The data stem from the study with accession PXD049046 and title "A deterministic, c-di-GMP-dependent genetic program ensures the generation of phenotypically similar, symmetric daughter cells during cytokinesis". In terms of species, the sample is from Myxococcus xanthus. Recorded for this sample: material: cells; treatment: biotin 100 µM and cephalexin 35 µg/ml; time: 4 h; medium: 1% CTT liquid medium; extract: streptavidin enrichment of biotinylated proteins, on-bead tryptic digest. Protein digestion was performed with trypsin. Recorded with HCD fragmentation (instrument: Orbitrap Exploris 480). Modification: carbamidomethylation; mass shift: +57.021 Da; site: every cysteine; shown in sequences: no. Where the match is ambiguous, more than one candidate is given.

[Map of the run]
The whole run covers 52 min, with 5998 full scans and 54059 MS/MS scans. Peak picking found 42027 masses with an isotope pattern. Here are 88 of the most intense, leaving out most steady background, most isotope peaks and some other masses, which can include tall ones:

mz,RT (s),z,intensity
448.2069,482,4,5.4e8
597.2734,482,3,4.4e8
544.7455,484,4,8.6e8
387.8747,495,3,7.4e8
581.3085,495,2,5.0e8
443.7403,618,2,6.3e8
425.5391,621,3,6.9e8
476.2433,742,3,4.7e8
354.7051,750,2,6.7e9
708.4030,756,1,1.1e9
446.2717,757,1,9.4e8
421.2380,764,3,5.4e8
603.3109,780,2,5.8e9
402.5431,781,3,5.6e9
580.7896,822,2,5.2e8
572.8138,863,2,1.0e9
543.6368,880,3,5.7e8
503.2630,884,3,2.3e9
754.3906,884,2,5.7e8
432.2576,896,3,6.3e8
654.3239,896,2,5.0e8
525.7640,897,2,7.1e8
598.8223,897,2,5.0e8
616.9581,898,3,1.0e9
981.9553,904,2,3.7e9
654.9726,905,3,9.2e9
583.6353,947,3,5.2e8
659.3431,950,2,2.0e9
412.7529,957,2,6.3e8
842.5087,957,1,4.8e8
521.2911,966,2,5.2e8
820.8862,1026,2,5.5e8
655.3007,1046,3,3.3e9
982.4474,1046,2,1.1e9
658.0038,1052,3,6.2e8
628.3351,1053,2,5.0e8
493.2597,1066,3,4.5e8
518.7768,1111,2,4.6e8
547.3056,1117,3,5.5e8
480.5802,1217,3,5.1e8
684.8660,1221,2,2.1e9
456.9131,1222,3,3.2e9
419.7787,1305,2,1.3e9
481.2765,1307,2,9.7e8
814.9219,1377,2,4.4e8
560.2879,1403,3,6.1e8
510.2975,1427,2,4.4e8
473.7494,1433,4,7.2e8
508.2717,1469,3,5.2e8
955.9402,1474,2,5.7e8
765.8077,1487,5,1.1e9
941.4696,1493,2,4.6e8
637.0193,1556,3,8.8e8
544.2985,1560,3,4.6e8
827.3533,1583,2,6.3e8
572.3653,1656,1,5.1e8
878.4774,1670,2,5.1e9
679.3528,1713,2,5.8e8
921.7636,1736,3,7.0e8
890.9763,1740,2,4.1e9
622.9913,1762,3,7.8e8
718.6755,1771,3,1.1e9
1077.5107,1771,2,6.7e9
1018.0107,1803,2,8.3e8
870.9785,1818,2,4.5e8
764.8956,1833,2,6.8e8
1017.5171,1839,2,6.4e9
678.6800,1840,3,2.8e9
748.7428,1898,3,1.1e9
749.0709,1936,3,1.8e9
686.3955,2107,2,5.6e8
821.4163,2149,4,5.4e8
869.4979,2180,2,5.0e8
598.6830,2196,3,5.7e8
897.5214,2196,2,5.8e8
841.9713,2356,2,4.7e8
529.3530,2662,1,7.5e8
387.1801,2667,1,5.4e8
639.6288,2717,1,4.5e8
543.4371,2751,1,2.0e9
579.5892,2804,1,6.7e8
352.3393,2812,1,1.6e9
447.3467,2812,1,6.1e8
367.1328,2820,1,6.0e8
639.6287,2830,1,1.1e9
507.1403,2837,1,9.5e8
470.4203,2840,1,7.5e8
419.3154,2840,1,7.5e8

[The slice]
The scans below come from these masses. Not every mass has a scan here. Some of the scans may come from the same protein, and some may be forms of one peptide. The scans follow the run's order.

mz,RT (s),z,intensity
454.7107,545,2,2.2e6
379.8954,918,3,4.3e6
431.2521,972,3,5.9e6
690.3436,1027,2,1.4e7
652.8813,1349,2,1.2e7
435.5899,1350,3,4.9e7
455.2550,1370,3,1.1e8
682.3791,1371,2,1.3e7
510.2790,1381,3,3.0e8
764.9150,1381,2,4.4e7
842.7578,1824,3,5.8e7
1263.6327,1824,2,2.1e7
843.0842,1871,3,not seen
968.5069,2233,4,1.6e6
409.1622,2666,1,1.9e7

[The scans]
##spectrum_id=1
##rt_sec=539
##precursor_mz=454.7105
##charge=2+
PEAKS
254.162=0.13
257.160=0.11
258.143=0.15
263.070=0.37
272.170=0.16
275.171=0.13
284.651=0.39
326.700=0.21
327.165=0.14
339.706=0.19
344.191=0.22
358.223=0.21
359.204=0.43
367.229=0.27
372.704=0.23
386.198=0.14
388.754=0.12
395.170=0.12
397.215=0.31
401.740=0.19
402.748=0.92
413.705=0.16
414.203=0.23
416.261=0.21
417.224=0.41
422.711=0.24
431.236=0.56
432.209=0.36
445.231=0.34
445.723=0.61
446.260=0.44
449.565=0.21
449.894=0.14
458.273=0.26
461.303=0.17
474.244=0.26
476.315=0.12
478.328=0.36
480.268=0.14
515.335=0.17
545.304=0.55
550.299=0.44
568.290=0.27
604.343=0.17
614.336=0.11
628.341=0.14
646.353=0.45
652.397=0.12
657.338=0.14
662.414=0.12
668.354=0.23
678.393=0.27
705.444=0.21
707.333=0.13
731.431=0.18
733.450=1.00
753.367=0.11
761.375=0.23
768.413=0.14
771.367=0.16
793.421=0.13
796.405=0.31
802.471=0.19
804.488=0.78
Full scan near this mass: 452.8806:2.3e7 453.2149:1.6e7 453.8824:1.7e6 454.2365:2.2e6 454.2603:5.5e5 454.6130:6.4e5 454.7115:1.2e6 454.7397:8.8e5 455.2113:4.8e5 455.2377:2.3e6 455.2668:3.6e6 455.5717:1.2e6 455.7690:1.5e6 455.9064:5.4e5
Ion assignments: 272.170 [y2] | 359.204 [y3] | 458.273 [y4] | 545.304 [y5] | 646.353 [y6] | 761.375 [y7] | 263.070 [b2] | 254.162 [y2-H2O] | 628.341 [y6-H2O] | 422.711 [p-CH4SO^2+]
Putative peptide: M(ox)DTSVSPR
Posterior probability: 0.99
Alternative assignments: none found

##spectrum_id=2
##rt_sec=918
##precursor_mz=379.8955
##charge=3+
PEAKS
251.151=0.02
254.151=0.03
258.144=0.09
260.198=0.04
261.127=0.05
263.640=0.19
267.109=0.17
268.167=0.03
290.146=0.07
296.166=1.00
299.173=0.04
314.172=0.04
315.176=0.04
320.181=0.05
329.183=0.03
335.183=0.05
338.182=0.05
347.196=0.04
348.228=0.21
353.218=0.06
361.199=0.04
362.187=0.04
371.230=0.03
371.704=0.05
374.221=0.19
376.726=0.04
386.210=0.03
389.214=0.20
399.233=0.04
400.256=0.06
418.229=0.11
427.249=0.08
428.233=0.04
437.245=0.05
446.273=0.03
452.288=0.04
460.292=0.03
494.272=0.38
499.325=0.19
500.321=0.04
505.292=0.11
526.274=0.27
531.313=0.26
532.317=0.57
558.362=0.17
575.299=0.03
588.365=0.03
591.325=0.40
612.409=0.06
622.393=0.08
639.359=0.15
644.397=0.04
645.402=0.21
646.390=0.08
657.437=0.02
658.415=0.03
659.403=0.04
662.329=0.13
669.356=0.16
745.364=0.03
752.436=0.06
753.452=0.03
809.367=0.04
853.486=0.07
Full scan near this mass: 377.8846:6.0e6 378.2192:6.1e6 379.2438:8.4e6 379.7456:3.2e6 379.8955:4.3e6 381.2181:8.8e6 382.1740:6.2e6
Ion assignments: 290.146 [y2] | 389.214 [y3] | 526.274 [y4] | 263.640 [y4^2+] | 639.359 [y5] | 320.181 [y5^2+] | 752.436 [y6] | 376.726 [y6^2+] | 853.486 [y7] | 427.249 [y7^2+] | 505.292 [y9^2+] | 499.325 [b5] | 612.409 [b6] | 268.167 [b3-NH3] | 374.221 [p-NH3^3+] | 258.144 [int. GVT] | 371.230 [int. GVTL]
Putative peptide: KGVTLLHVDR
Posterior probability: 0.99
Alternative assignments: none found

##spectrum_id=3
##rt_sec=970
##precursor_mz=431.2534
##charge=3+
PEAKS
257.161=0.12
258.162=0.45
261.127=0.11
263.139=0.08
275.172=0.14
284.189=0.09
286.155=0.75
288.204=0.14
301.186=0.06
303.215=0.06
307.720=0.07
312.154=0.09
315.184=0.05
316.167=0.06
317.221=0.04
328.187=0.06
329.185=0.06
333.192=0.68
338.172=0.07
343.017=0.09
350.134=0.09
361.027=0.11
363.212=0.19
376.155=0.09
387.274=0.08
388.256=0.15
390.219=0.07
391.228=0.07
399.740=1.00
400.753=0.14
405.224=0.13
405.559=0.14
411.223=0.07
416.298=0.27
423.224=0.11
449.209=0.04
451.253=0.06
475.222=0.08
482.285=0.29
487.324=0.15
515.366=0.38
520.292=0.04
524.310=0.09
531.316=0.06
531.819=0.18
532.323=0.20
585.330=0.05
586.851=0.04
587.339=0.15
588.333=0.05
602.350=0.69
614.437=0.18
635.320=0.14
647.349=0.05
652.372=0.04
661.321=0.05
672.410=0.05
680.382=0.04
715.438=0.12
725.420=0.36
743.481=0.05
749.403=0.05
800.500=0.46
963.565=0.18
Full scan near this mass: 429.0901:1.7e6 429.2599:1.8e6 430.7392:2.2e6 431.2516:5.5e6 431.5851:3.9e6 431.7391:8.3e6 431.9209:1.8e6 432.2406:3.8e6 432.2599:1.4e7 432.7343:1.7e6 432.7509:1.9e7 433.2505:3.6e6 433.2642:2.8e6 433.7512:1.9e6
Ion assignments: 303.215 [y2] | 416.298 [y3] | 515.366 [y4] | 614.437 [y5] | 307.720 [y5^2+] | 743.481 [y6] | 800.500 [y7] | 400.753 [y7^2+] | 963.565 [y8] | 482.285 [y8^2+] | 531.819 [y9^2+] | 329.185 [b3] | 587.339 [y10-NH3^2+] | 312.154 [b3-NH3] | 475.222 [b4-NH3] | 301.186 [a3] | 328.187 [int. EVV] | 350.134 [int. YGE] | 532.323 [y9^2+ isotope]
Putative peptide: TQVYGEVVLRK
Posterior probability: 0.90
Alternative assignments: none found
Likely also present: M(ox)IDVLQK, charge 2, m/z 431.74; its peaks: 261.127 [b2] | 275.172 [y2] | 376.155 [b3] | 388.256 [y3] | 487.324 [y4] | 602.350 [y5] | 715.438 [y6]

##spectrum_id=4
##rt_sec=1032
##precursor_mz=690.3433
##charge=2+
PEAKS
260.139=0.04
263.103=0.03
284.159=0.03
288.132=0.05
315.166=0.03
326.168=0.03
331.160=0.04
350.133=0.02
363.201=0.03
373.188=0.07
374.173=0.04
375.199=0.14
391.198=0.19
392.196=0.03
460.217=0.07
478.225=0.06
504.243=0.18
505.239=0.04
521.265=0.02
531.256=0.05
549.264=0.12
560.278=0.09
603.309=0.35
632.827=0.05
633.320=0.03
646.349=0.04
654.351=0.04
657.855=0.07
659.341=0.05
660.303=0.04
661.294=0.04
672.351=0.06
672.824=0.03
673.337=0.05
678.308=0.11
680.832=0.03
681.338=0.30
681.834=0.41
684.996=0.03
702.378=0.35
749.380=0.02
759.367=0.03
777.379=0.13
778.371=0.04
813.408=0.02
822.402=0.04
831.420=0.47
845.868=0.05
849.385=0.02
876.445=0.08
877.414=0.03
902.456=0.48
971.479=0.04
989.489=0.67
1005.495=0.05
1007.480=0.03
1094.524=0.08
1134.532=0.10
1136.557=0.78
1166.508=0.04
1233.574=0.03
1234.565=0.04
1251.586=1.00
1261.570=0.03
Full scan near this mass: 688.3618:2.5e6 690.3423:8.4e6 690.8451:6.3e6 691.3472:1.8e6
Ion assignments: 375.199 [y3] | 504.243 [y4] | 603.309 [y5] | 702.378 [y6] | 831.420 [y7] | 902.456 [y8] | 989.489 [y9] | 1136.557 [y10] | 1251.586 [y11] | 391.198 [b3] | 478.225 [b4] | 549.264 [b5] | 678.308 [b6] | 777.379 [b7] | 876.445 [b8] | 1005.495 [b9] | 1134.532 [b10] | 813.408 [y7-H2O] | 971.479 [y9-H2O] | 1233.574 [y11-H2O] | 1234.565 [y11-NH3] | 373.188 [b3-H2O] | 374.173 [b3-NH3] | 460.217 [b4-H2O] | 531.256 [b5-H2O] | 660.303 [b6-H2O] | 759.367 [b7-H2O] | 363.201 [a3] | 749.380 [a7] | 681.338 [p-H2O^2+] | 681.834 [p-NH3^2+] | 263.103 [int. DF] | 350.133 [int. DFS]
Putative peptide: KDFSAEVVEEAR
Posterior probability: 0.99
Alternative assignments: none found

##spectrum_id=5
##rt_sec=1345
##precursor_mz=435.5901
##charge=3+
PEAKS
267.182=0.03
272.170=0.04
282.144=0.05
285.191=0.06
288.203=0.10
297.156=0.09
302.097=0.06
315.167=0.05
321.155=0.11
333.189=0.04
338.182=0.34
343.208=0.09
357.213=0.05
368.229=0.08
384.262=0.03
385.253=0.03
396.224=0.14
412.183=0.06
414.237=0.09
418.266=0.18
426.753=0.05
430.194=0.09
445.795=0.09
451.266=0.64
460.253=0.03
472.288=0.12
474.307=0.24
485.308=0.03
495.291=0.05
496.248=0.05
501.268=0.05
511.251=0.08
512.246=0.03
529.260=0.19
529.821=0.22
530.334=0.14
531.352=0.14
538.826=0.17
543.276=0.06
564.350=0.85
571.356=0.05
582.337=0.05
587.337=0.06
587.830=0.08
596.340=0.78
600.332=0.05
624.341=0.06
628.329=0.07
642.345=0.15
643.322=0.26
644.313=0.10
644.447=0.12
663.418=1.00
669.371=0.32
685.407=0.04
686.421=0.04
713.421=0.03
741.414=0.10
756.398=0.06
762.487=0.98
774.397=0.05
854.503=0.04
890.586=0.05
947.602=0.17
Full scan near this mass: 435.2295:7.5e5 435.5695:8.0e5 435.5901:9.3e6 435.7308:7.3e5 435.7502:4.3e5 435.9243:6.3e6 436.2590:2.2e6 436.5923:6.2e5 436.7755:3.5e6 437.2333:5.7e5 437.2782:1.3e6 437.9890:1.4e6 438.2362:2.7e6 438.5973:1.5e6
Ion assignments: 338.182 [y2] | 451.266 [y3] | 564.350 [y4] | 663.418 [y5] | 762.487 [y6] | 890.586 [y7] | 445.795 [y7^2+] | 947.602 [y8] | 474.307 [y8^2+] | 538.826 [y9^2+] | 596.340 [y10^2+] | 543.276 [b5] | 642.345 [b6] | 741.414 [b7] | 854.503 [b8] | 321.155 [y2-NH3] | 529.821 [y9-H2O^2+] | 587.337 [y10-H2O^2+] | 587.830 [y10-NH3^2+] | 624.341 [b6-H2O] | 713.421 [a7] | 285.191 [int. GKV] | 297.156 [int. EGK-H2O] | 302.097 [int. DEG] | 315.167 [int. EGK] | 384.262 [int. GKVV] | 414.237 [int. EGKV] | 430.194 [int. DEGK]
Putative peptide: IDEGKVVLLYR
Posterior probability: 0.99
Alternative assignments: none found

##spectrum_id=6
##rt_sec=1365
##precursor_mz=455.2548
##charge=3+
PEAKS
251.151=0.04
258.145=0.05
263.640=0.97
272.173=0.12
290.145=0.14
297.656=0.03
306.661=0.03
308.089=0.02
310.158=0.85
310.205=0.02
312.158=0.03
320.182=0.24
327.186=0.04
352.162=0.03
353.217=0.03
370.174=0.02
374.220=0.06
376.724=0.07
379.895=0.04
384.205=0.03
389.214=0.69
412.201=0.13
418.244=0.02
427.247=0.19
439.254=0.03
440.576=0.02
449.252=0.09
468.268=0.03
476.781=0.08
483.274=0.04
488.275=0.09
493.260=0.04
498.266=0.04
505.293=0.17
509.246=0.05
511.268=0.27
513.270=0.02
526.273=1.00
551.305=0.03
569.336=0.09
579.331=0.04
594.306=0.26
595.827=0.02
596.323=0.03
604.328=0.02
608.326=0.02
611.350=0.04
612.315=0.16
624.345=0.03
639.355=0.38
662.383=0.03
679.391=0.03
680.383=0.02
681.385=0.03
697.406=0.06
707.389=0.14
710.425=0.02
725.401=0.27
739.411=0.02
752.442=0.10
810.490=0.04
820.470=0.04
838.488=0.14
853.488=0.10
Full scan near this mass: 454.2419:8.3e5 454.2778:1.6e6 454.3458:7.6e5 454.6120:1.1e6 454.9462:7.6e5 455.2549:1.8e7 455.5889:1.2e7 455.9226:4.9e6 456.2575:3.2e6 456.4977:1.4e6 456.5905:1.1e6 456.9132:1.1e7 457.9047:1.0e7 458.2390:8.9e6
Compared with scan 2, the neutral mass is about 226.08 Da heavier. The peaks in common include scan 2's y4^2+, y5, y5^2+, y6, y6^2+, y7, y7^2+ and y9^2+. Shifted by that mass: scan 2's b5 to 725.401, b6 to 838.488.
Ion assignments: 290.145 [y2] | 389.214 [y3] | 526.273 [y4] | 263.640 [y4^2+] | 639.355 [y5] | 320.182 [y5^2+] | 752.442 [y6] | 376.724 [y6^2+] | 853.488 [y7] | 427.247 [y7^2+] | 476.781 [y8^2+] | 505.293 [y9^2+] | 412.201 [b2] | 511.268 [b3] | 612.315 [b4] | 306.661 [b4^2+] | 725.401 [b5] | 838.488 [b6] | 488.275 [b7^2+] | 509.246 [y4-NH3] | 418.244 [y7-H2O^2+] | 468.268 [y8-NH3^2+] | 493.260 [b3-H2O] | 594.306 [b4-H2O] | 297.656 [b4-H2O^2+] | 707.389 [b5-H2O] | 820.470 [b6-H2O] | 327.186 [a1] | 384.205 [a2] | 483.274 [a3] | 697.406 [a5] | 810.490 [a6] | 449.252 [p-H2O^3+] | 251.151 [int. LH] | 258.145 [int. GVT] | 352.162 [int. HVD]
Putative peptide: K(bio)GVTLLHVDR
Posterior probability: 0.90
Alternative assignments: none found

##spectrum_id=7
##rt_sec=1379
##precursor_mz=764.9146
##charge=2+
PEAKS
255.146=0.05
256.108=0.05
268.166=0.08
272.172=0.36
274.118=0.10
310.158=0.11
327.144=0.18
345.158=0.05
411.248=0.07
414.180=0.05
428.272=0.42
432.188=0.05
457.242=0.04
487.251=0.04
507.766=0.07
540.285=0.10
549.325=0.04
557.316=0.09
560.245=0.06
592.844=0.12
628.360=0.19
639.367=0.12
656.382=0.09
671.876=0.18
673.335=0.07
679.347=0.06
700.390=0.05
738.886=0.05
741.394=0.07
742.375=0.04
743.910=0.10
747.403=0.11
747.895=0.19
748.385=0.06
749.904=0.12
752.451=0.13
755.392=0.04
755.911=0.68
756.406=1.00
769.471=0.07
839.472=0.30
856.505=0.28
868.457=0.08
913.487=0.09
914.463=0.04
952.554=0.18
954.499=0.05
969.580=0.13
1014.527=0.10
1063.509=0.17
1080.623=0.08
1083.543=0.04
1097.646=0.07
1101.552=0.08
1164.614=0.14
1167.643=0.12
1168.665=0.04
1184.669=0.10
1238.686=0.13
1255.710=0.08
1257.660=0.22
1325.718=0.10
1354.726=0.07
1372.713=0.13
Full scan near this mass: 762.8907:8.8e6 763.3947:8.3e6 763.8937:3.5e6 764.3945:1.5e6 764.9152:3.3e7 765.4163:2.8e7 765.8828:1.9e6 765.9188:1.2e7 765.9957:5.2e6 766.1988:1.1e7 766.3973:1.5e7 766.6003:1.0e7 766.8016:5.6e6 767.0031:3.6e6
Ion assignments: 272.172 [y2] | 428.272 [y3] | 557.316 [y4] | 656.382 [y5] | 769.471 [y6] | 856.505 [y7] | 969.580 [y8] | 1097.646 [y9] | 549.325 [y9^2+] | 1184.669 [y10] | 592.844 [y10^2+] | 1255.710 [y11] | 628.360 [y11^2+] | 671.876 [y12^2+] | 274.118 [b2] | 345.158 [b3] | 432.188 [b4] | 560.245 [b5] | 673.335 [b6] | 1101.552 [b10] | 1257.660 [b11] | 1354.726 [b12] | 255.146 [y2-NH3] | 411.248 [y3-NH3] | 540.285 [y4-NH3] | 639.367 [y5-NH3] | 752.451 [y6-NH3] | 839.472 [y7-NH3] | 952.554 [y8-NH3] | 1080.623 [y9-NH3] | 1167.643 [y10-NH3] | 1238.686 [y11-NH3] | 1325.718 [y12-NH3] | 256.108 [b2-H2O] | 327.144 [b3-H2O] | 414.180 [b4-H2O] | 954.499 [b9-H2O] | 1083.543 [b10-H2O] | 755.911 [p-H2O^2+] | 756.406 [p-NH3^2+]
Putative peptide: WSASQLSLVERPR
Posterior probability: 0.99
Alternative assignments: none found

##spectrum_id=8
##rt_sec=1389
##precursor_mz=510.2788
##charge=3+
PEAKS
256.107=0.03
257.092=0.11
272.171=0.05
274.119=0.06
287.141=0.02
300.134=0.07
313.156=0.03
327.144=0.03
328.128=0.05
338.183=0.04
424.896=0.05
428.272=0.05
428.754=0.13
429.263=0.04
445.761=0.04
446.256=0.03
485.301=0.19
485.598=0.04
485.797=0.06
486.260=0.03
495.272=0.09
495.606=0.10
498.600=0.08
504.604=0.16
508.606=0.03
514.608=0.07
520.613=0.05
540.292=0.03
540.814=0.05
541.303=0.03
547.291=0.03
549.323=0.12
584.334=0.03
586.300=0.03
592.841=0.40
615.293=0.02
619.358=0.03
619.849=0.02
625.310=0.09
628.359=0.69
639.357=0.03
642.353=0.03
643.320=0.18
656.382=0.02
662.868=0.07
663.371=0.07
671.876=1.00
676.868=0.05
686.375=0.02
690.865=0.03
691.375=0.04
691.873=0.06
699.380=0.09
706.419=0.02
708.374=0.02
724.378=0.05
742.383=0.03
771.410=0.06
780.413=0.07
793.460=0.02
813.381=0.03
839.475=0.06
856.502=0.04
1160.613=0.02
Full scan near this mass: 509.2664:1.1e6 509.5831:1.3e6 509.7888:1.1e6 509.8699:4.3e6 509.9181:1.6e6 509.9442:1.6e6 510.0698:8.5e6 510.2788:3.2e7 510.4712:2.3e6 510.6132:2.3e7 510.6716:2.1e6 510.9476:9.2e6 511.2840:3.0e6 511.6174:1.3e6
The same neutral mass as scan 7, in a different charge state and at about the same time. The peaks in common include scan 7's y2, y3, y5, y7, y9^2+, y10^2+, y11^2+ and y12^2+.
Ion assignments: 272.171 [y2] | 428.272 [y3] | 656.382 [y5] | 856.502 [y7] | 428.754 [y7^2+] | 549.323 [y9^2+] | 592.841 [y10^2+] | 628.359 [y11^2+] | 671.876 [y12^2+] | 274.119 [b2] | 540.292 [y4-NH3] | 639.357 [y5-NH3] | 839.475 [y7-NH3] | 540.814 [y9-NH3^2+] | 619.358 [y11-H2O^2+] | 619.849 [y11-NH3^2+] | 662.868 [y12-H2O^2+] | 256.107 [b2-H2O] | 327.144 [b3-H2O] | 504.604 [p-NH3^3+] | 663.371 [y12-H2O^2+ isotope]
Putative peptide: WSASQLSLVERPR
Posterior probability: 0.99
Alternative assignments: none found

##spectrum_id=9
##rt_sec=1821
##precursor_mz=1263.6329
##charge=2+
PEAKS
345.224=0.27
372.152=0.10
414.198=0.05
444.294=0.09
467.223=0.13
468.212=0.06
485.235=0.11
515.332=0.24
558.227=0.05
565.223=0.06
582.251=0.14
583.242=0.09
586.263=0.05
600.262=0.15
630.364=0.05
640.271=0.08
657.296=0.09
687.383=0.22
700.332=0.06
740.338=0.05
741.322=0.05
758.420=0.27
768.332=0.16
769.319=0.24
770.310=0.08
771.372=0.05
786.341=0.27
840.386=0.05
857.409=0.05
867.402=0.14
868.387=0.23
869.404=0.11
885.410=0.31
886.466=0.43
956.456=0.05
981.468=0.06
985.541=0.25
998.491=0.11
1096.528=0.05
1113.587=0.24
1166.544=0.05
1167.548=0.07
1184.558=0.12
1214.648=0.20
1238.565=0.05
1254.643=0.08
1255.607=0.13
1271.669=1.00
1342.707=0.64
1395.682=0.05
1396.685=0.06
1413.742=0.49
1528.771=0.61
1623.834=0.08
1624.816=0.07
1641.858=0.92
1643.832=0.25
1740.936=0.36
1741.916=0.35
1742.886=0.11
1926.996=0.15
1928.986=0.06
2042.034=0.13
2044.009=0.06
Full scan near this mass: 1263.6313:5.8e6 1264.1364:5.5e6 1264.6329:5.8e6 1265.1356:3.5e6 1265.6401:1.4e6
Ion assignments: 345.224 [y3] | 444.294 [y4] | 515.332 [y5] | 630.364 [y6] | 687.383 [y7] | 758.420 [y8] | 886.466 [y9] | 985.541 [y10] | 1214.648 [y12] | 1271.669 [y13] | 1342.707 [y14] | 1413.742 [y15] | 1528.771 [y16] | 1641.858 [y17] | 1740.936 [y18] | 1926.996 [y19] | 2042.034 [y20] | 414.198 [b4] | 485.235 [b5] | 600.262 [b6] | 786.341 [b7] | 885.410 [b8] | 998.491 [b9] | 1184.558 [b11] | 1255.607 [b12] | 1623.834 [y17-H2O] | 1624.816 [y17-NH3] | 467.223 [b5-H2O] | 468.212 [b5-NH3] | 582.251 [b6-H2O] | 583.242 [b6-NH3] | 768.332 [b7-H2O] | 769.319 [b7-NH3] | 867.402 [b8-H2O] | 868.387 [b8-NH3] | 981.468 [b9-NH3] | 1166.544 [b11-H2O] | 1238.565 [b12-NH3] | 372.152 [int. ANAD] | 1167.548 [b11-H2O isotope]
Putative peptide: EVANADWVLDAAGTQVQAGDAVVAR
Posterior probability: 0.99
Alternative assignments: none found

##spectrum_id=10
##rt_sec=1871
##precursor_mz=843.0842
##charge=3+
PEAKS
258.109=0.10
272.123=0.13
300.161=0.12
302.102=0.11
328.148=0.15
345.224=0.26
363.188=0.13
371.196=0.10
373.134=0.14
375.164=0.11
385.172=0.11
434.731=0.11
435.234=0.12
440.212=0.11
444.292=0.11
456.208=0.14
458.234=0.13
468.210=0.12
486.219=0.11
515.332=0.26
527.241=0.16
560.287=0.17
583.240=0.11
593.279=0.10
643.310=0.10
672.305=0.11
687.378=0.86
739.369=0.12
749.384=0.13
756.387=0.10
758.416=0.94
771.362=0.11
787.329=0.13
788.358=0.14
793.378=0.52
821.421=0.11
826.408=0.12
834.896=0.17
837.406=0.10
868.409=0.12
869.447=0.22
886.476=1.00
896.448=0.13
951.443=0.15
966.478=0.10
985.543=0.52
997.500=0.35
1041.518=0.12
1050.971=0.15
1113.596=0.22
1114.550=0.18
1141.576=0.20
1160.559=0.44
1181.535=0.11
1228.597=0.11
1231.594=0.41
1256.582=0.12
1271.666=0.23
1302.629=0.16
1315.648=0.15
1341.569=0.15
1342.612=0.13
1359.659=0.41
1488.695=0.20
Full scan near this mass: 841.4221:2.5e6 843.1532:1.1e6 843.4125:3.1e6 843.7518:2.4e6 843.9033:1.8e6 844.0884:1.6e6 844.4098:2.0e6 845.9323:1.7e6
Compared with scan 9, this peptide measures about 0.98 Da heavier. Shared peaks include scan 9's y3, y4, y5, y7, y8, y9, y10 and y13. Shifted by that mass: that scan's b5 to 486.219, b7 to 787.329, b12 to 1256.582.
Ion assignments: 345.224 [y3] | 444.292 [y4] | 515.332 [y5] | 687.378 [y7] | 758.416 [y8] | 886.476 [y9] | 985.543 [y10] | 1113.596 [y11] | 1271.666 [y13] | 821.421 [y17^2+] | 1114.550 [y22^2+] | 300.161 [b3] | 486.219 [b5] | 787.329 [b7] | 1256.582 [b12] | 371.196 [y8-NH3^2+] | 869.447 [y9-NH3] | 434.731 [y9-H2O^2+] | 435.234 [y9-NH3^2+] | 756.387 [y16-NH3^2+] | 468.210 [b5-H2O] | 583.240 [b6-H2O] | 837.406 [p-NH3^3+] | 258.109 [int. AN(deam)A] | 373.134 [int. AN(deam)AD]
Putative peptide: EVAN(deam)ADWVLDAAGTQVQAGDAVVAR
Posterior probability: 0.95
Alternative assignments: none found

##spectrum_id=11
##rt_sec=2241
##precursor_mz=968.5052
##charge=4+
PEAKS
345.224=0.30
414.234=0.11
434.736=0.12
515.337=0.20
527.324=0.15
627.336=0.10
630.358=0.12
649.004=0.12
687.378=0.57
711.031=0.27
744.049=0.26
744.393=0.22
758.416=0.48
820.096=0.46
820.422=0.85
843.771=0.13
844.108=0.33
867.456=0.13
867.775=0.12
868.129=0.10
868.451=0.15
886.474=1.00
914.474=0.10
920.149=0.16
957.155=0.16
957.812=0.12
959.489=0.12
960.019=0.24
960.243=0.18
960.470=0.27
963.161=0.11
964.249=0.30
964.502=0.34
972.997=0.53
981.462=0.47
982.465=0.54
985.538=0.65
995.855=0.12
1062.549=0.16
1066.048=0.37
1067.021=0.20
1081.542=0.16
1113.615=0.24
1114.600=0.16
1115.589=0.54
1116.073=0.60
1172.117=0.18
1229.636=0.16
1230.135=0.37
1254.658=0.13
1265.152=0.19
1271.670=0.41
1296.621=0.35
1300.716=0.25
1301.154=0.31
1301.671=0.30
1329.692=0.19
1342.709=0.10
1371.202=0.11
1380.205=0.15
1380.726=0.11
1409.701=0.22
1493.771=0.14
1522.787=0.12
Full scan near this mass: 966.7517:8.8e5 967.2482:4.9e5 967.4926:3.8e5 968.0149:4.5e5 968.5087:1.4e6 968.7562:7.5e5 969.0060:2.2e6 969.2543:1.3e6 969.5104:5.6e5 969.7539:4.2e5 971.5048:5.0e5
Ion assignments: 345.224 [y3] | 515.337 [y5] | 630.358 [y6] | 687.378 [y7] | 758.416 [y8] | 886.474 [y9] | 985.538 [y10] | 1113.615 [y11] | 1271.670 [y13] | 1342.709 [y14] | 972.997 [b16^2+] | 649.004 [b16^3+] | 1066.048 [b17^2+] | 711.031 [b17^3+] | 1115.589 [b18^2+] | 744.049 [b18^3+] | 1172.117 [b19^2+] | 1229.636 [b20^2+] | 820.096 [b20^3+] | 1265.152 [b21^2+] | 843.771 [b21^3+] | 867.456 [b22^3+] | 920.149 [b24^3+] | 995.855 [b26^3+] | 868.451 [y9-H2O] | 434.736 [y9-H2O^2+] | 1254.658 [y13-NH3] | 627.336 [y13-H2O^2+] | 964.502 [b16-NH3^2+] | 1371.202 [b24-NH3^2+] | 964.249 [p-NH3^4+] | 844.108 [b21^3+ isotope] | 1230.135 [b20^2+ isotope]
Putative peptide: K(bio)GVTLLHVDREVANADWVLDAAGTQVQAGDAVVAR
Posterior probability: 0.30
Alternative assignments: none found

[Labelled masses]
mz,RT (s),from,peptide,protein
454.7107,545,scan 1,M(ox)DTSVSPR,exoribonuclease II (Q1DGB6)
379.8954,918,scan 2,KGVTLLHVDR,exoribonuclease II (Q1DGB6)
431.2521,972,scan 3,TQVYGEVVLRK,exoribonuclease II (Q1DGB6)
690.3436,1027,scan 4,KDFSAEVVEEAR,exoribonuclease II (Q1DGB6)
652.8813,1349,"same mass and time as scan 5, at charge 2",IDEGKVVLLYR,exoribonuclease II (Q1DGB6)
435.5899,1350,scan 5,IDEGKVVLLYR,exoribonuclease II (Q1DGB6)
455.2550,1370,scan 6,K(bio)GVTLLHVDR,exoribonuclease II (Q1DGB6)
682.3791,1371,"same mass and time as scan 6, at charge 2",K(bio)GVTLLHVDR,exoribonuclease II (Q1DGB6)
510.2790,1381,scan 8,WSASQLSLVERPR,exoribonuclease II (Q1DGB6)
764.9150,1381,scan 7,WSASQLSLVERPR,exoribonuclease II (Q1DGB6)
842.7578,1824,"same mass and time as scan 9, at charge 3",EVANADWVLDAAGTQVQAGDAVVAR,exoribonuclease II (Q1DGB6)
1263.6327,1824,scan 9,EVANADWVLDAAGTQVQAGDAVVAR,exoribonuclease II (Q1DGB6)
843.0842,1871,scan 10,EVAN(deam)ADWVLDAAGTQVQAGDAVVAR,exoribonuclease II (Q1DGB6)
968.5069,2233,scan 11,K(bio)GVTLLHVDREVANADWVLDAAGTQVQAGDAVVAR (only a guess),"exoribonuclease II (Q1DGB6), if the peptide is right"
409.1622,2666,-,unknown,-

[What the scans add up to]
- Scans 1, 2, 3, 4, 5, 6, 7, 8, 9 and 10: 7 peptides of exoribonuclease II (MXAN_0024, Q1DGB6). These scans cover residues 1-8, 65-133 and 153-164 of its 631 residues. Scan 11 may belong here too.